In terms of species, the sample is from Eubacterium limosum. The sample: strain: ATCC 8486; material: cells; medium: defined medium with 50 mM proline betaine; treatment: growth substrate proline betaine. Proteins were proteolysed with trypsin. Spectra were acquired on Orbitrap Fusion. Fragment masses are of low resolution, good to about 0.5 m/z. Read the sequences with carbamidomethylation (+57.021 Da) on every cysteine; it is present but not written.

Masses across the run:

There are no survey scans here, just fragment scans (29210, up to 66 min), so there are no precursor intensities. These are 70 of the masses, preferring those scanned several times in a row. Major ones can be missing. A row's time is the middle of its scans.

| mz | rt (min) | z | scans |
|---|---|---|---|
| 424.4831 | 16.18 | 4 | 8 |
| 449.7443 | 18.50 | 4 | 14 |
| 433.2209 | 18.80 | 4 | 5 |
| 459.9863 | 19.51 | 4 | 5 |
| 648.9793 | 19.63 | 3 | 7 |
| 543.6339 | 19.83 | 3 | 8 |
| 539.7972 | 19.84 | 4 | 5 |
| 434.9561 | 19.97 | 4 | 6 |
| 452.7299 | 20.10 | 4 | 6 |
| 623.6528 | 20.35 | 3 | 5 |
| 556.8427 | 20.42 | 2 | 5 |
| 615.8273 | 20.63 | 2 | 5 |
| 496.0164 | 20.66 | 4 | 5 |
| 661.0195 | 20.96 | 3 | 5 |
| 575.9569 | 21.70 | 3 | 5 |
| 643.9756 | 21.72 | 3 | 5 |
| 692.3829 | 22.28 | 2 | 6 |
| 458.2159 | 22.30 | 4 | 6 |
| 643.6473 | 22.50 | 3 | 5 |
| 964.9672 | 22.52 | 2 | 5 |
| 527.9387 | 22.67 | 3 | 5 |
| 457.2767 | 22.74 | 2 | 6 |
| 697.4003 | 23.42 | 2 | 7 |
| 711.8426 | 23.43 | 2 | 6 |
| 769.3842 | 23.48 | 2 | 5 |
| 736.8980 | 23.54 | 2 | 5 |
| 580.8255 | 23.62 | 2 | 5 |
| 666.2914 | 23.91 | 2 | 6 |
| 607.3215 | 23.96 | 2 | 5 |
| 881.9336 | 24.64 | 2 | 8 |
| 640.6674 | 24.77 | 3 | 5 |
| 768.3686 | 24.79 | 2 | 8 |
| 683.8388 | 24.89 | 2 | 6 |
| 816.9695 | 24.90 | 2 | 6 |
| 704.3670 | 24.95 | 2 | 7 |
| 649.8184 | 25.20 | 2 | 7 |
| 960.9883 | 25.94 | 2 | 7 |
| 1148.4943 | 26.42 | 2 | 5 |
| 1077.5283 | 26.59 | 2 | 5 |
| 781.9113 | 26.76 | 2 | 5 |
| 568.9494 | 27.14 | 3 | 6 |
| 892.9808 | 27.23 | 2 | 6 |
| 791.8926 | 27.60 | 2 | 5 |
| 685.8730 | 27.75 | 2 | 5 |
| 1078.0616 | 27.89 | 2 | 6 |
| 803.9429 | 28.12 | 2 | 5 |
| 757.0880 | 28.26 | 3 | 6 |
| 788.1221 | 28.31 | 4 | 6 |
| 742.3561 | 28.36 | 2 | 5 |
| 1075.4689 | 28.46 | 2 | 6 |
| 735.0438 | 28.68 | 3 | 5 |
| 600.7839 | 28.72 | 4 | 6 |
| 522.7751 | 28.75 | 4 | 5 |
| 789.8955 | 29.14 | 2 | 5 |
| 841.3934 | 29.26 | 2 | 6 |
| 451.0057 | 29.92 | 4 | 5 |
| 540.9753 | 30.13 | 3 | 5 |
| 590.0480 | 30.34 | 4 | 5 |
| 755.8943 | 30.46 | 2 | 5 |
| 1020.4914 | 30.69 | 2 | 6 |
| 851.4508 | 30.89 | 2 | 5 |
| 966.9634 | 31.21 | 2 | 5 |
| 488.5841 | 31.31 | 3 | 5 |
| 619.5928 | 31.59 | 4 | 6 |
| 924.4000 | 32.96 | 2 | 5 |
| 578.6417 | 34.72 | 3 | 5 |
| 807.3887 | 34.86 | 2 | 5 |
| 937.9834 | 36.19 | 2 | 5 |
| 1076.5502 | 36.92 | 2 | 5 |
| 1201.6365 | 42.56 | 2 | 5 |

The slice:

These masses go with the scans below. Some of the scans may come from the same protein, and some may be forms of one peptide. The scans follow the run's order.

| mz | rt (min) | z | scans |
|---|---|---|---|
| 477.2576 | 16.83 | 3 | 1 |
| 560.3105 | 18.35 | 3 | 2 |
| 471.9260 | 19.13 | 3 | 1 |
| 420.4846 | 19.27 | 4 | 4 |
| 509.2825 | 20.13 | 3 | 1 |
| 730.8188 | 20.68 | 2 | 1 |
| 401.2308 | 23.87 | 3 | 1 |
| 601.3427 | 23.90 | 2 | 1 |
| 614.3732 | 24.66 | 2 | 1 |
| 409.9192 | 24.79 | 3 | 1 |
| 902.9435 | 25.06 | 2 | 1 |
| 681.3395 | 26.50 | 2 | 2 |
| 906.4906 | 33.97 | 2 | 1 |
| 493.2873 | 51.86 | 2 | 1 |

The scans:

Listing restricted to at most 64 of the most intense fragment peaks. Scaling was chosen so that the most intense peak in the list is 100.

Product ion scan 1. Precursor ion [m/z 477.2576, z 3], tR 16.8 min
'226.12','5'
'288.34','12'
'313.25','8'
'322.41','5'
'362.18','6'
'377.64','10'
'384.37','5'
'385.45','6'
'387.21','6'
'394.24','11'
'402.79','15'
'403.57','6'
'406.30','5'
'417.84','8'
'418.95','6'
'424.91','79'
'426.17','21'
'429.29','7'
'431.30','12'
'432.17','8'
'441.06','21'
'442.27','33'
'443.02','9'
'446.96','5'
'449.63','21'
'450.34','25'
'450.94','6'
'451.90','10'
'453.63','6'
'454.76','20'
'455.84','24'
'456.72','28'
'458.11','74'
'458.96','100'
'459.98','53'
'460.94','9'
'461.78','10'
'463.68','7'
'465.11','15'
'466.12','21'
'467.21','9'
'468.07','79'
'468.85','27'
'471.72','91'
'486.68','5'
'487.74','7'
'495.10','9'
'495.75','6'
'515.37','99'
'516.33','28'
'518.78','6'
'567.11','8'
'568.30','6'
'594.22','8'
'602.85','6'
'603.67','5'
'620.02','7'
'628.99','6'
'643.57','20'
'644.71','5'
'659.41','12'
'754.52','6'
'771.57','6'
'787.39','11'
Peptide candidates:
  KPSQAM[Oxidation]QQGGIIR (prob. 99%)
From: Large ribosomal subunit protein uL24 (rplX, A0A0U3FSJ0)
Assigned peaks:
226.12 → b2
288.34 → y2
313.25 → b3
322.41 → y6^2+
394.24 → b7^2+
458.11 → y4 or b8^2+
471.72 → p-H2O^3+
515.37 → y5
516.33 → y5 iso1
602.85 → y11^2+
643.57 → y6
644.71 → y6 iso1
659.41 → b6
771.57 → y7
787.39 → b7

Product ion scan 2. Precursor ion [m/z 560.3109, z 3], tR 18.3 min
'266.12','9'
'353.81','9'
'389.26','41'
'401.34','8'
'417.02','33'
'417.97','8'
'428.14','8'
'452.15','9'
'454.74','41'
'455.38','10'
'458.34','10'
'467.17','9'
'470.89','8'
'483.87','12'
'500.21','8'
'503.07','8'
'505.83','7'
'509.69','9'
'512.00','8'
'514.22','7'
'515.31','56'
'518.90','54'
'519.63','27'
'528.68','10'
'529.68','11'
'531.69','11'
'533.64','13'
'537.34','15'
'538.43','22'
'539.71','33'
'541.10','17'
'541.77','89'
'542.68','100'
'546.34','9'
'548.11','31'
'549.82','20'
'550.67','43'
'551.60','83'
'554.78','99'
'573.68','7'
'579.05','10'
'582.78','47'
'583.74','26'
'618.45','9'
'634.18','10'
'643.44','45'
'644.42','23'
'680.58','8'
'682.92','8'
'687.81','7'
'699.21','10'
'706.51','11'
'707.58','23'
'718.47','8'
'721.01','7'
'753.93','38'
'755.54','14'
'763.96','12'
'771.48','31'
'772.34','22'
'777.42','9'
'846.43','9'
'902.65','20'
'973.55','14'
Relative to scan 1, the neutral mass is about 249.16 Da heavier. Recurring here: scan 1's y5 and y6. Moved by the same mass, divided by the ion's charge: scan 1's b7^2+ to 518.90 (b9^2+ here).
Peptide candidates:
  HKKPSQAMQQGGIIR (prob. 99%)
From: Large ribosomal subunit protein uL24 (rplX, A0A0U3FSJ0)
Assigned peaks:
266.12 → b2
353.81 → b6^2+
389.26 → b7^2+
401.34 → y3
452.15 → y8^2+
454.74 → b8^2+
458.34 → y4
515.31 → y5
518.90 → b9^2+
551.60 → y10^2+
582.78 → b10^2+
643.44 → y6
644.42 → y6 iso1
706.51 → b6
707.58 → y13^2+
771.48 → y7 or y14^2+
777.42 → b7
902.65 → y8
973.55 → y9

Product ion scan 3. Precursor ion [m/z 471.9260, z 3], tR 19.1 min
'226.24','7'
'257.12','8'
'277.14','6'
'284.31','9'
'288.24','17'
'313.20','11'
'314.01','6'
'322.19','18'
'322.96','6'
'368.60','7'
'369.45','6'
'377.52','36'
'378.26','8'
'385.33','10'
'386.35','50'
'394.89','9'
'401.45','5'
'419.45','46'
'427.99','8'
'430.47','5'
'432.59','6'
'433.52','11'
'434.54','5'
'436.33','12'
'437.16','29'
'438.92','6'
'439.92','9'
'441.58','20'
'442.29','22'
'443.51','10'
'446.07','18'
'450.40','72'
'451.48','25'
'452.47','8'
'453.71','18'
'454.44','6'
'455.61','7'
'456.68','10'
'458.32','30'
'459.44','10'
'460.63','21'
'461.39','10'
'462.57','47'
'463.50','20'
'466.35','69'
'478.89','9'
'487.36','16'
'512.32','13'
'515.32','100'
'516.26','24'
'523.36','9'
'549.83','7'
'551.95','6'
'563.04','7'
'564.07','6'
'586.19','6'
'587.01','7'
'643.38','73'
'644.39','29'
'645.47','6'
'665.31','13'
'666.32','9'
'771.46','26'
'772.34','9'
Compared with scan 1, this peptide measures about 15.99 Da lighter. Shared peaks include scan 1's b2, b3, y2 and y5.
Peptide candidates:
  KPSQAMQQGGIIR (prob. 99%)
From: Large ribosomal subunit protein uL24 (rplX, A0A0U3FSJ0)
Assigned peaks:
226.24 → b2
288.24 → y2
313.20 → b3
322.19 → y6^2+ or b6^2+
386.35 → b7^2+ or y7^2+
401.45 → y3
450.40 → b8^2+
458.32 → y4
459.44 → y4 iso1
466.35 → p-H2O^3+
478.89 → b9^2+
487.36 → y9^2+
512.32 → b5
515.32 → y5
516.26 → y5 iso1
771.46 → y7 or b7

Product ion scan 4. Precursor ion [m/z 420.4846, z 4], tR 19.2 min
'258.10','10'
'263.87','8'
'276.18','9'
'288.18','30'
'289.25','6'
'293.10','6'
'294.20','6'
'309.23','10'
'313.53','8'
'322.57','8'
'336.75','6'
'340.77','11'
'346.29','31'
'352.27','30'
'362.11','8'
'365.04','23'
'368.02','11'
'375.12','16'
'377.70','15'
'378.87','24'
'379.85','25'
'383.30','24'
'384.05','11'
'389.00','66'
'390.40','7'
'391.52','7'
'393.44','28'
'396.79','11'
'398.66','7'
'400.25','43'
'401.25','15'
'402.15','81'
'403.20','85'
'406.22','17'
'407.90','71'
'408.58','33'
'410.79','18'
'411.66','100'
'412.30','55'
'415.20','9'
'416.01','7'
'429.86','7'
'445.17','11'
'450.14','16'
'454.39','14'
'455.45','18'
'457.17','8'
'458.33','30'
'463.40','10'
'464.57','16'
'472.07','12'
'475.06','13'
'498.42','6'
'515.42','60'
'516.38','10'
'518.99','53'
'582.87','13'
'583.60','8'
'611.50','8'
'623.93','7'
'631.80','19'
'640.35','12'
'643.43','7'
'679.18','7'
Same neutral mass as scan 2, in a different charge state. Recurring here: that scan's b9^2+, b10^2+, y4 and y5.
Peptide candidates:
  HKKPSQAMQQGGIIR (prob. 99%)
From: Large ribosomal subunit protein uL24 (rplX, A0A0U3FSJ0)
Assigned peaks:
288.18 → y2
389.00 → b10^3+ or b7^2+
458.33 → y4
515.42 → y5
516.38 → y5 iso1
518.99 → b9^2+
582.87 → b10^2+
611.50 → b11^2+

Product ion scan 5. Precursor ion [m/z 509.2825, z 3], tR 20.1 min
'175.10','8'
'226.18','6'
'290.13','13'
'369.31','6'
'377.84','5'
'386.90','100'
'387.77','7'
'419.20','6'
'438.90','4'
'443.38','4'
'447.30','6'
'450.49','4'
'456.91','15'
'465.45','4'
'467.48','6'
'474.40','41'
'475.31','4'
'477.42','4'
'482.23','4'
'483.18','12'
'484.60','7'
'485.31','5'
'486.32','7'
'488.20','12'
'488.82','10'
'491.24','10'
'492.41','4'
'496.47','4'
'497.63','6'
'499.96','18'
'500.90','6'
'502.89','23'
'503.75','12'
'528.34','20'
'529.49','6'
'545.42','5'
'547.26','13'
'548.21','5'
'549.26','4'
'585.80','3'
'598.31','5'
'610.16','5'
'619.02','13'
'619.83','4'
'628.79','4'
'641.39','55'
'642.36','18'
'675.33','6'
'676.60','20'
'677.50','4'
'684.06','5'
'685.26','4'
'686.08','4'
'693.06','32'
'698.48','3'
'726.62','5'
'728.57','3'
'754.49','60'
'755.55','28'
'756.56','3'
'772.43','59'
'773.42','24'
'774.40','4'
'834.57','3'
Peptide candidates:
  RIEEIIPQKEDR (prob. 99%)
From: DNA repair protein RadA (radA, A0AAC9W2A8)
Assigned peaks:
175.10 → y1
290.13 → y2
386.90 → y6^2+
419.20 → y3
443.38 → y7^2+
499.96 → y8^2+
528.34 → b4
529.49 → b4 iso1
547.26 → y4
548.21 → y4 iso1
619.02 → b10^2+
641.39 → b5
642.36 → b5 iso1
675.33 → y5
676.60 → b11^2+ or y11-H2O^2+
754.49 → b6
755.55 → b6 iso1
772.43 → y6
773.42 → y6 iso1

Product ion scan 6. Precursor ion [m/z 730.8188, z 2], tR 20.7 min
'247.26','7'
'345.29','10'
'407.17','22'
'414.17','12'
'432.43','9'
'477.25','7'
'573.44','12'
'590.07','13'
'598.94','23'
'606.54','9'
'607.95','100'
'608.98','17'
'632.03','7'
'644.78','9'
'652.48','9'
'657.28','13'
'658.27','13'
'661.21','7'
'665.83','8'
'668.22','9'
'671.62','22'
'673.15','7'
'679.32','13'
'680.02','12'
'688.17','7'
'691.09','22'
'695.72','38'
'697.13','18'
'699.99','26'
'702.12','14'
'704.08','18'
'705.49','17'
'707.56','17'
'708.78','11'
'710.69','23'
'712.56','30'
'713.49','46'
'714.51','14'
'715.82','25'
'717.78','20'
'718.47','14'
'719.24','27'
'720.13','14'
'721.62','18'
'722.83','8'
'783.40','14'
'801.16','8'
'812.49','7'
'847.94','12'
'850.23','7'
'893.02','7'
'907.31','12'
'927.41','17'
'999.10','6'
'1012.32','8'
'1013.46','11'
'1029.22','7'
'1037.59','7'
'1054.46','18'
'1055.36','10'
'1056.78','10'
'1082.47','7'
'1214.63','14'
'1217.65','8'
Peptide candidates:
  FVCQNCGYSTPK (prob. 99%)
From: DNA repair protein RadA (radA, A0AAC9W2A8)
Assigned peaks:
247.26 → b2
345.29 → y3
407.17 → b3
414.17 → y4-H2O
432.43 → y4
607.95 → y10^2+
652.48 → y6
657.28 → y11^2+
721.62 → p-H2O^2+
812.49 → y7
1012.32 → b8-NH3
1029.22 → b8
1037.59 → y9-NH3
1054.46 → y9
1055.36 → y9 iso1
1214.63 → y10
1217.65 → b10

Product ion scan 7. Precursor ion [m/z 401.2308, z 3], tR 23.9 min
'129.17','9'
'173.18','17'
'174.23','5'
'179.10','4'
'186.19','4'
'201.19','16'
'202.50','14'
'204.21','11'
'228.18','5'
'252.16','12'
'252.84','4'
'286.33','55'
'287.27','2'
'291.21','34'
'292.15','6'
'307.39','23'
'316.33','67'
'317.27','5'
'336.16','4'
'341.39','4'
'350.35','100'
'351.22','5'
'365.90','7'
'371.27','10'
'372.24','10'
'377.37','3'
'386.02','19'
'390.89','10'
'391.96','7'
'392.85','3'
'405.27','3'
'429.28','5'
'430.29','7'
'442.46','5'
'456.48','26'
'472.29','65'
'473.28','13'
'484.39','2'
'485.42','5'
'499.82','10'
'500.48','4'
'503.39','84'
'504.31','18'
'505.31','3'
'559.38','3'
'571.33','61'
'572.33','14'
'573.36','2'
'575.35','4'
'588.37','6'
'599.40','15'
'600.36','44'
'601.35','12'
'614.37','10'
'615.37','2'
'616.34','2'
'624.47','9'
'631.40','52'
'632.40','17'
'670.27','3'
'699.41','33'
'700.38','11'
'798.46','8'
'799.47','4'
Peptide candidates:
  KDDIVQVISGK (prob. 99%)
From: Large ribosomal subunit protein uL24 (rplX, A0A0U3FSJ0)
Assigned peaks:
129.17 → y1-H2O
186.19 → y2-H2O
204.21 → y2
252.16 → y5^2+
286.33 → b5^2+
291.21 → y3
307.39 → y6-H2O^2+
316.33 → y6^2+
350.35 → b6^2+
365.90 → y7^2+
390.89 → b7-H2O^2+
456.48 → b8^2+
472.29 → b4
473.28 → b4 iso1
499.82 → b9^2+
503.39 → y5
504.31 → y5 iso1
571.33 → b5
572.33 → b5 iso1
614.37 → y6-NH3
615.37 → y6-NH3 iso1
631.40 → y6
632.40 → y6 iso1
699.41 → b6
700.38 → b6 iso1
798.46 → b7
799.47 → b7 iso1

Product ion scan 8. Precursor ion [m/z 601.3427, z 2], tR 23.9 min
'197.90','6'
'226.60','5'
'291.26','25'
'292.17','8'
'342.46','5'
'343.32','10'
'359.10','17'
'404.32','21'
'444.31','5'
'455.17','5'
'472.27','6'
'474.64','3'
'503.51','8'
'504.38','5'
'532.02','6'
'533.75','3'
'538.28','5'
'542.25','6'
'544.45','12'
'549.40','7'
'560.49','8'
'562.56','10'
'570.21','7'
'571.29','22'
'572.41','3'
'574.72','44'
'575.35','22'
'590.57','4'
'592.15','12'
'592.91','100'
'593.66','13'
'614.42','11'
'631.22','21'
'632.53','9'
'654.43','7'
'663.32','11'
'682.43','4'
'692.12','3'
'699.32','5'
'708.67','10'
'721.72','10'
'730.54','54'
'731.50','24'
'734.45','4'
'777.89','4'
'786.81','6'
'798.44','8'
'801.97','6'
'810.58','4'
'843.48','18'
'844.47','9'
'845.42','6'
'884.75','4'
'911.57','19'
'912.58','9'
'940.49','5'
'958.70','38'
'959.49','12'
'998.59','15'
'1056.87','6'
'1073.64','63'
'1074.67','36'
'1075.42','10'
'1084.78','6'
Same neutral mass as scan 7, in a different charge state and at about the same time. Shared peaks include that scan's b4, b5, b6, b7, y3 and y5.
Peptide candidates:
  KDDIVQVISGK (prob. 99%)
From: Large ribosomal subunit protein uL24 (rplX, A0A0U3FSJ0)
Assigned peaks:
291.26 → y3
359.10 → b3
404.32 → y4
444.31 → a4
455.17 → b4-NH3
472.27 → b4
503.51 → y5
571.29 → b5
572.41 → b5 iso1
614.42 → y6-NH3
682.43 → b6-NH3
699.32 → b6
730.54 → y7
731.50 → y7 iso1
798.44 → b7
843.48 → y8
844.47 → y8 iso1
911.57 → b8
912.58 → b8 iso1
958.70 → y9
998.59 → b9
1073.64 → y10
1074.67 → y10 iso1

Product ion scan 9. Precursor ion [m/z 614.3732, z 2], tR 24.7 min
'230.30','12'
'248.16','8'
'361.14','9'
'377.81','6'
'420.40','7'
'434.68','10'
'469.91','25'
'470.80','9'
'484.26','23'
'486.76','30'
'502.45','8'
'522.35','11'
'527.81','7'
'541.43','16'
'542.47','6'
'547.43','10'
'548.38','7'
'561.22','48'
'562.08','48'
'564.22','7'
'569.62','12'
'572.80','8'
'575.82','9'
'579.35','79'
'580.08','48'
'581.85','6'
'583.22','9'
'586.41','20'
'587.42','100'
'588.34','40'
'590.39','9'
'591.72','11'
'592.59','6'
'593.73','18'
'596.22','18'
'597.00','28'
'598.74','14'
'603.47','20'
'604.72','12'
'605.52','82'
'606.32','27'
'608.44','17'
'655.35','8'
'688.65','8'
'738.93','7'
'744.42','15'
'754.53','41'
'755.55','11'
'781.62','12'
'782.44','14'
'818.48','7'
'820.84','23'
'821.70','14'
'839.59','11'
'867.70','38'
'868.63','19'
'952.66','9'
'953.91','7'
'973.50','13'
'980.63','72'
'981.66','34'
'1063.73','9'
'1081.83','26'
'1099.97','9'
Peptide candidates:
  VRVEGVNILTK (prob. 99%)
From: Large ribosomal subunit protein uL24 (rplX, A0A0U3FSJ0)
Assigned peaks:
230.30 → y2-H2O
248.16 → y2
361.14 → y3
377.81 → b7^2+
484.26 → b4
486.76 → y9^2+
541.43 → b5
542.47 → b5 iso1
605.52 → p-H2O^2+
744.42 → y7
754.53 → b7
755.55 → b7 iso1
867.70 → b8
868.63 → b8 iso1
980.63 → b9
981.66 → b9 iso1
1063.73 → b10-H2O
1081.83 → b10

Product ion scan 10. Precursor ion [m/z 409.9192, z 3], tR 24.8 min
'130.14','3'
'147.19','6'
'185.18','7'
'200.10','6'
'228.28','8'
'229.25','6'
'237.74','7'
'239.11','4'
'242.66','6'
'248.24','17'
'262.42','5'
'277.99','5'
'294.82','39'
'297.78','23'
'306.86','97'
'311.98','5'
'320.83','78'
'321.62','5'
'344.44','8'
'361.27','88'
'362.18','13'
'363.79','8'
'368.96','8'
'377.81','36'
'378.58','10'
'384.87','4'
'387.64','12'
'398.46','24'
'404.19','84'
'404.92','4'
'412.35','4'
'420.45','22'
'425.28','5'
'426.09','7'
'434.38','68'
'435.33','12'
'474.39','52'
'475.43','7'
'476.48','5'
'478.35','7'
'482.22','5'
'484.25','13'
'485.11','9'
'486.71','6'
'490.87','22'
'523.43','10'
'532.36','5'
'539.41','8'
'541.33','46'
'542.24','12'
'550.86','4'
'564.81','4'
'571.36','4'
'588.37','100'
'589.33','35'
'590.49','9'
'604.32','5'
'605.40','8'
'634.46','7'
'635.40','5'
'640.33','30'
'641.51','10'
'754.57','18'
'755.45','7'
The same neutral mass as scan 9, at another charge and at about the same time. Recurring here: scan 9's b4, b7, b7^2+, y2 and y3.
Peptide candidates:
  VRVEGVNILTK (prob. 99%)
From: Large ribosomal subunit protein uL24 (rplX, A0A0U3FSJ0)
Assigned peaks:
130.14 → y1-NH3
147.19 → y1
228.28 → a2
242.66 → b4^2+
248.24 → y2
294.82 → y5^2+
320.83 → b6^2+
344.44 → y6^2+
361.27 → y3
362.18 → y3 iso1
368.96 → b7-H2O^2+
377.81 → b7^2+
404.19 → p-H2O^3+
434.38 → b8^2+
474.39 → y4
475.43 → y4 iso1
484.25 → b4
490.87 → b9^2+
541.33 → b5 or b10^2+
588.37 → y5
589.33 → y5 iso1
640.33 → b6
641.51 → b6 iso1
754.57 → b7
755.45 → b7 iso1

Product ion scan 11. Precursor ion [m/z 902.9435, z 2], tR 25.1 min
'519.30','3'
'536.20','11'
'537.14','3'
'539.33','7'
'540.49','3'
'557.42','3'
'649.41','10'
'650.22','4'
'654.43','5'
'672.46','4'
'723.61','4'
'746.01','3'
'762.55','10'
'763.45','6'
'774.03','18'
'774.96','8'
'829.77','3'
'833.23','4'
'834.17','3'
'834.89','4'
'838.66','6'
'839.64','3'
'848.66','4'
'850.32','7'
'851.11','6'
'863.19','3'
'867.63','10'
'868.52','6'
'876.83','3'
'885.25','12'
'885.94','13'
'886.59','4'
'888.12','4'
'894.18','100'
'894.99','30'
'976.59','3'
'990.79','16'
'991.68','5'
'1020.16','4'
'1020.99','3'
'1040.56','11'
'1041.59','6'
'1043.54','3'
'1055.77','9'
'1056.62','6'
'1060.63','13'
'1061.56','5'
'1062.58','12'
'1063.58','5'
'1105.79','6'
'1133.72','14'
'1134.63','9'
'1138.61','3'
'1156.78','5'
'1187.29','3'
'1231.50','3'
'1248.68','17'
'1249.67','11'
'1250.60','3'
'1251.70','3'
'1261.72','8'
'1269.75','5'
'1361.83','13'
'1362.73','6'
Peptide candidates:
  EEGKIDASNVLLNCDK (prob. 99%)
From: Large ribosomal subunit protein uL24 (rplX, A0A0U3FSJ0)
Assigned peaks:
519.30 → y4-NH3
536.20 → y4
537.14 → y4 iso1
539.33 → b5-H2O
557.42 → b5
649.41 → y5
650.22 → y5 iso1
654.43 → b6-H2O
672.46 → b6
762.55 → y6
763.45 → y6 iso1
774.03 → y14^2+
894.18 → p-H2O^2+
1043.54 → b10
1062.58 → y9
1063.58 → y9 iso1
1133.72 → y10
1134.63 → y10 iso1
1138.61 → b11-H2O
1156.78 → b11
1248.68 → y11
1249.67 → y11 iso1
1269.75 → b12
1361.83 → y12
1362.73 → y12 iso1

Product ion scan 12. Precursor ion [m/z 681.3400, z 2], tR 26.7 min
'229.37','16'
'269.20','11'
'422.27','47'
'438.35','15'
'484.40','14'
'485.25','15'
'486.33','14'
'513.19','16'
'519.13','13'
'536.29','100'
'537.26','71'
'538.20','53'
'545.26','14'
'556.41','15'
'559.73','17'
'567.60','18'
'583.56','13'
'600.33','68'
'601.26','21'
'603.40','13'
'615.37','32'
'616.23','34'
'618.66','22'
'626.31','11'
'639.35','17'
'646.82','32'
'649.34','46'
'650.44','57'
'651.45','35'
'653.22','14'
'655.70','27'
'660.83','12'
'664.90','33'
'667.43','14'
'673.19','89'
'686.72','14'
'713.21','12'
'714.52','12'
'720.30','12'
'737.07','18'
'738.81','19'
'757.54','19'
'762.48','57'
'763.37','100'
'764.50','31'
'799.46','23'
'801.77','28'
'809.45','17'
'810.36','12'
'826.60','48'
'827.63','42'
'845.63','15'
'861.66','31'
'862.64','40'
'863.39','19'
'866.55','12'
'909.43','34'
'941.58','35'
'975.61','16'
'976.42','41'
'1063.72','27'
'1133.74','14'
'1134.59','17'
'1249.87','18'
Relative to scan 11, the neutral mass is about 443.21 Da lighter. The peaks in common include scan 11's y4, y5, y6 and y10. Moved by the same mass: that scan's b10 to 600.33 (b6 here), b12 to 826.60 (b8 here).
Peptide candidates:
  IDASNVLLNCDK (prob. 99%)
From: Large ribosomal subunit protein uL24 (rplX, A0A0U3FSJ0)
Assigned peaks:
422.27 → y3
484.40 → b5-NH3
536.29 → y4
567.60 → y10^2+
600.33 → b6
601.26 → b6 iso1
649.34 → y5
762.48 → y6
809.45 → b8-NH3
826.60 → b8
861.66 → y7
975.61 → y8
1133.74 → y10

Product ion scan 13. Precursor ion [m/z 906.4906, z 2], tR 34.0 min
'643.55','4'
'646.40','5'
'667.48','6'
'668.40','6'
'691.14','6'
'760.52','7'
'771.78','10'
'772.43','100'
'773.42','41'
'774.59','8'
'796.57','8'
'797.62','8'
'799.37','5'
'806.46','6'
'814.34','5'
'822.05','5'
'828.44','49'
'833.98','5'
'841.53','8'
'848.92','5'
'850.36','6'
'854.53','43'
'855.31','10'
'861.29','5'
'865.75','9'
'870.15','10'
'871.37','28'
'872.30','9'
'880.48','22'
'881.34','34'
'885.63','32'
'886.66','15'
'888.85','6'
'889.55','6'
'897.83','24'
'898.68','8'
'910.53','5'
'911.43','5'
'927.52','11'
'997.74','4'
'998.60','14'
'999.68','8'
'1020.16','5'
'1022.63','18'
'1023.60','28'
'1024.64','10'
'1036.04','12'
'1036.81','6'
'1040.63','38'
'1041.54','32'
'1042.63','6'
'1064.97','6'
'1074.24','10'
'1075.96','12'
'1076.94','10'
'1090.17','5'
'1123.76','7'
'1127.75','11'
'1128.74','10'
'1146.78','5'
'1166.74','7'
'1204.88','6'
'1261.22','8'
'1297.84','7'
Peptide candidates:
  GLENTGLELLPVDNISK (prob. 90%)
From: DNA repair protein RadA (radA, A0AAC9W2A8)
Assigned peaks:
667.48 → b7-H2O
772.43 → y7
773.42 → y7 iso1
814.34 → b8
885.63 → y8
886.66 → y8 iso1
897.83 → p-H2O^2+
910.53 → b9-NH3
927.52 → b9
998.60 → y9
999.68 → y9 iso1
1022.63 → b10-H2O
1023.60 → b10-NH3
1024.64 → b10-NH3 iso1
1040.63 → b10
1127.75 → y10
1297.84 → y12

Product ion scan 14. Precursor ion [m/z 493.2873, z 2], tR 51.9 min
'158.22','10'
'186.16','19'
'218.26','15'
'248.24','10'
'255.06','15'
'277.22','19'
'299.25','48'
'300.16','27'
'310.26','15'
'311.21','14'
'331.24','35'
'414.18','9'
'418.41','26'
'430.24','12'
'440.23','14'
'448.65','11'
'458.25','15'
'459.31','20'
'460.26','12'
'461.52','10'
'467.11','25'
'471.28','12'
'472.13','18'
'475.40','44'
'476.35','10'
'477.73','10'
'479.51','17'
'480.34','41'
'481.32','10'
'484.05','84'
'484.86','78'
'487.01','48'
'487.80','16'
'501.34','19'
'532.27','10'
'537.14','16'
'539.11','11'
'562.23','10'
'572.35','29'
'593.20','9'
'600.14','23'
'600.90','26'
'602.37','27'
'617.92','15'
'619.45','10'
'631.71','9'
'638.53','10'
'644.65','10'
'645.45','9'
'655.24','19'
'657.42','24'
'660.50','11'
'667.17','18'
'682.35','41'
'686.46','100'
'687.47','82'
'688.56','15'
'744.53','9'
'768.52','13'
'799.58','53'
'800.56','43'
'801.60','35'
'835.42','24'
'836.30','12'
Peptide candidates: unassigned

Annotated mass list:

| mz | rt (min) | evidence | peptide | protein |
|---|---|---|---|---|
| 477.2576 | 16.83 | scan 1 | KPSQAM[Oxidation]QQGGIIR | rplX |
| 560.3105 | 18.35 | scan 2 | HKKPSQAMQQGGIIR | rplX |
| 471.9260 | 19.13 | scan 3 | KPSQAMQQGGIIR | rplX |
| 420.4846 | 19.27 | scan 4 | HKKPSQAMQQGGIIR | rplX |
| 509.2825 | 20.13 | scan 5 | RIEEIIPQKEDR | radA |
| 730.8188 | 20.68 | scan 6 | FVCQNCGYSTPK | radA |
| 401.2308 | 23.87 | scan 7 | KDDIVQVISGK | rplX |
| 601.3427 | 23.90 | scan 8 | KDDIVQVISGK | rplX |
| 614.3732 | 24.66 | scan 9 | VRVEGVNILTK | rplX |
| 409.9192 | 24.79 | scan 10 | VRVEGVNILTK | rplX |
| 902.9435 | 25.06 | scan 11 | EEGKIDASNVLLNCDK | rplX |
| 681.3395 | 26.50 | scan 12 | IDASNVLLNCDK | rplX |
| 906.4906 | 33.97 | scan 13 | GLENTGLELLPVDNISK | radA |
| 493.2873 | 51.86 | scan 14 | no label | - |

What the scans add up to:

- Scans 1, 2, 3, 4, 7, 8, 9, 10, 11 and 12: 6 peptides of Large ribosomal subunit protein uL24 (rplX, A0A0U3FSJ0). These scans cover residues 9-19 and 37-78 of its 108 residues.
- Scans 5, 6 and 13: 3 peptides of DNA repair protein RadA (radA, A0AAC9W2A8). These scans cover residues 8-19, 59-70 and 431-447 of its 453 residues.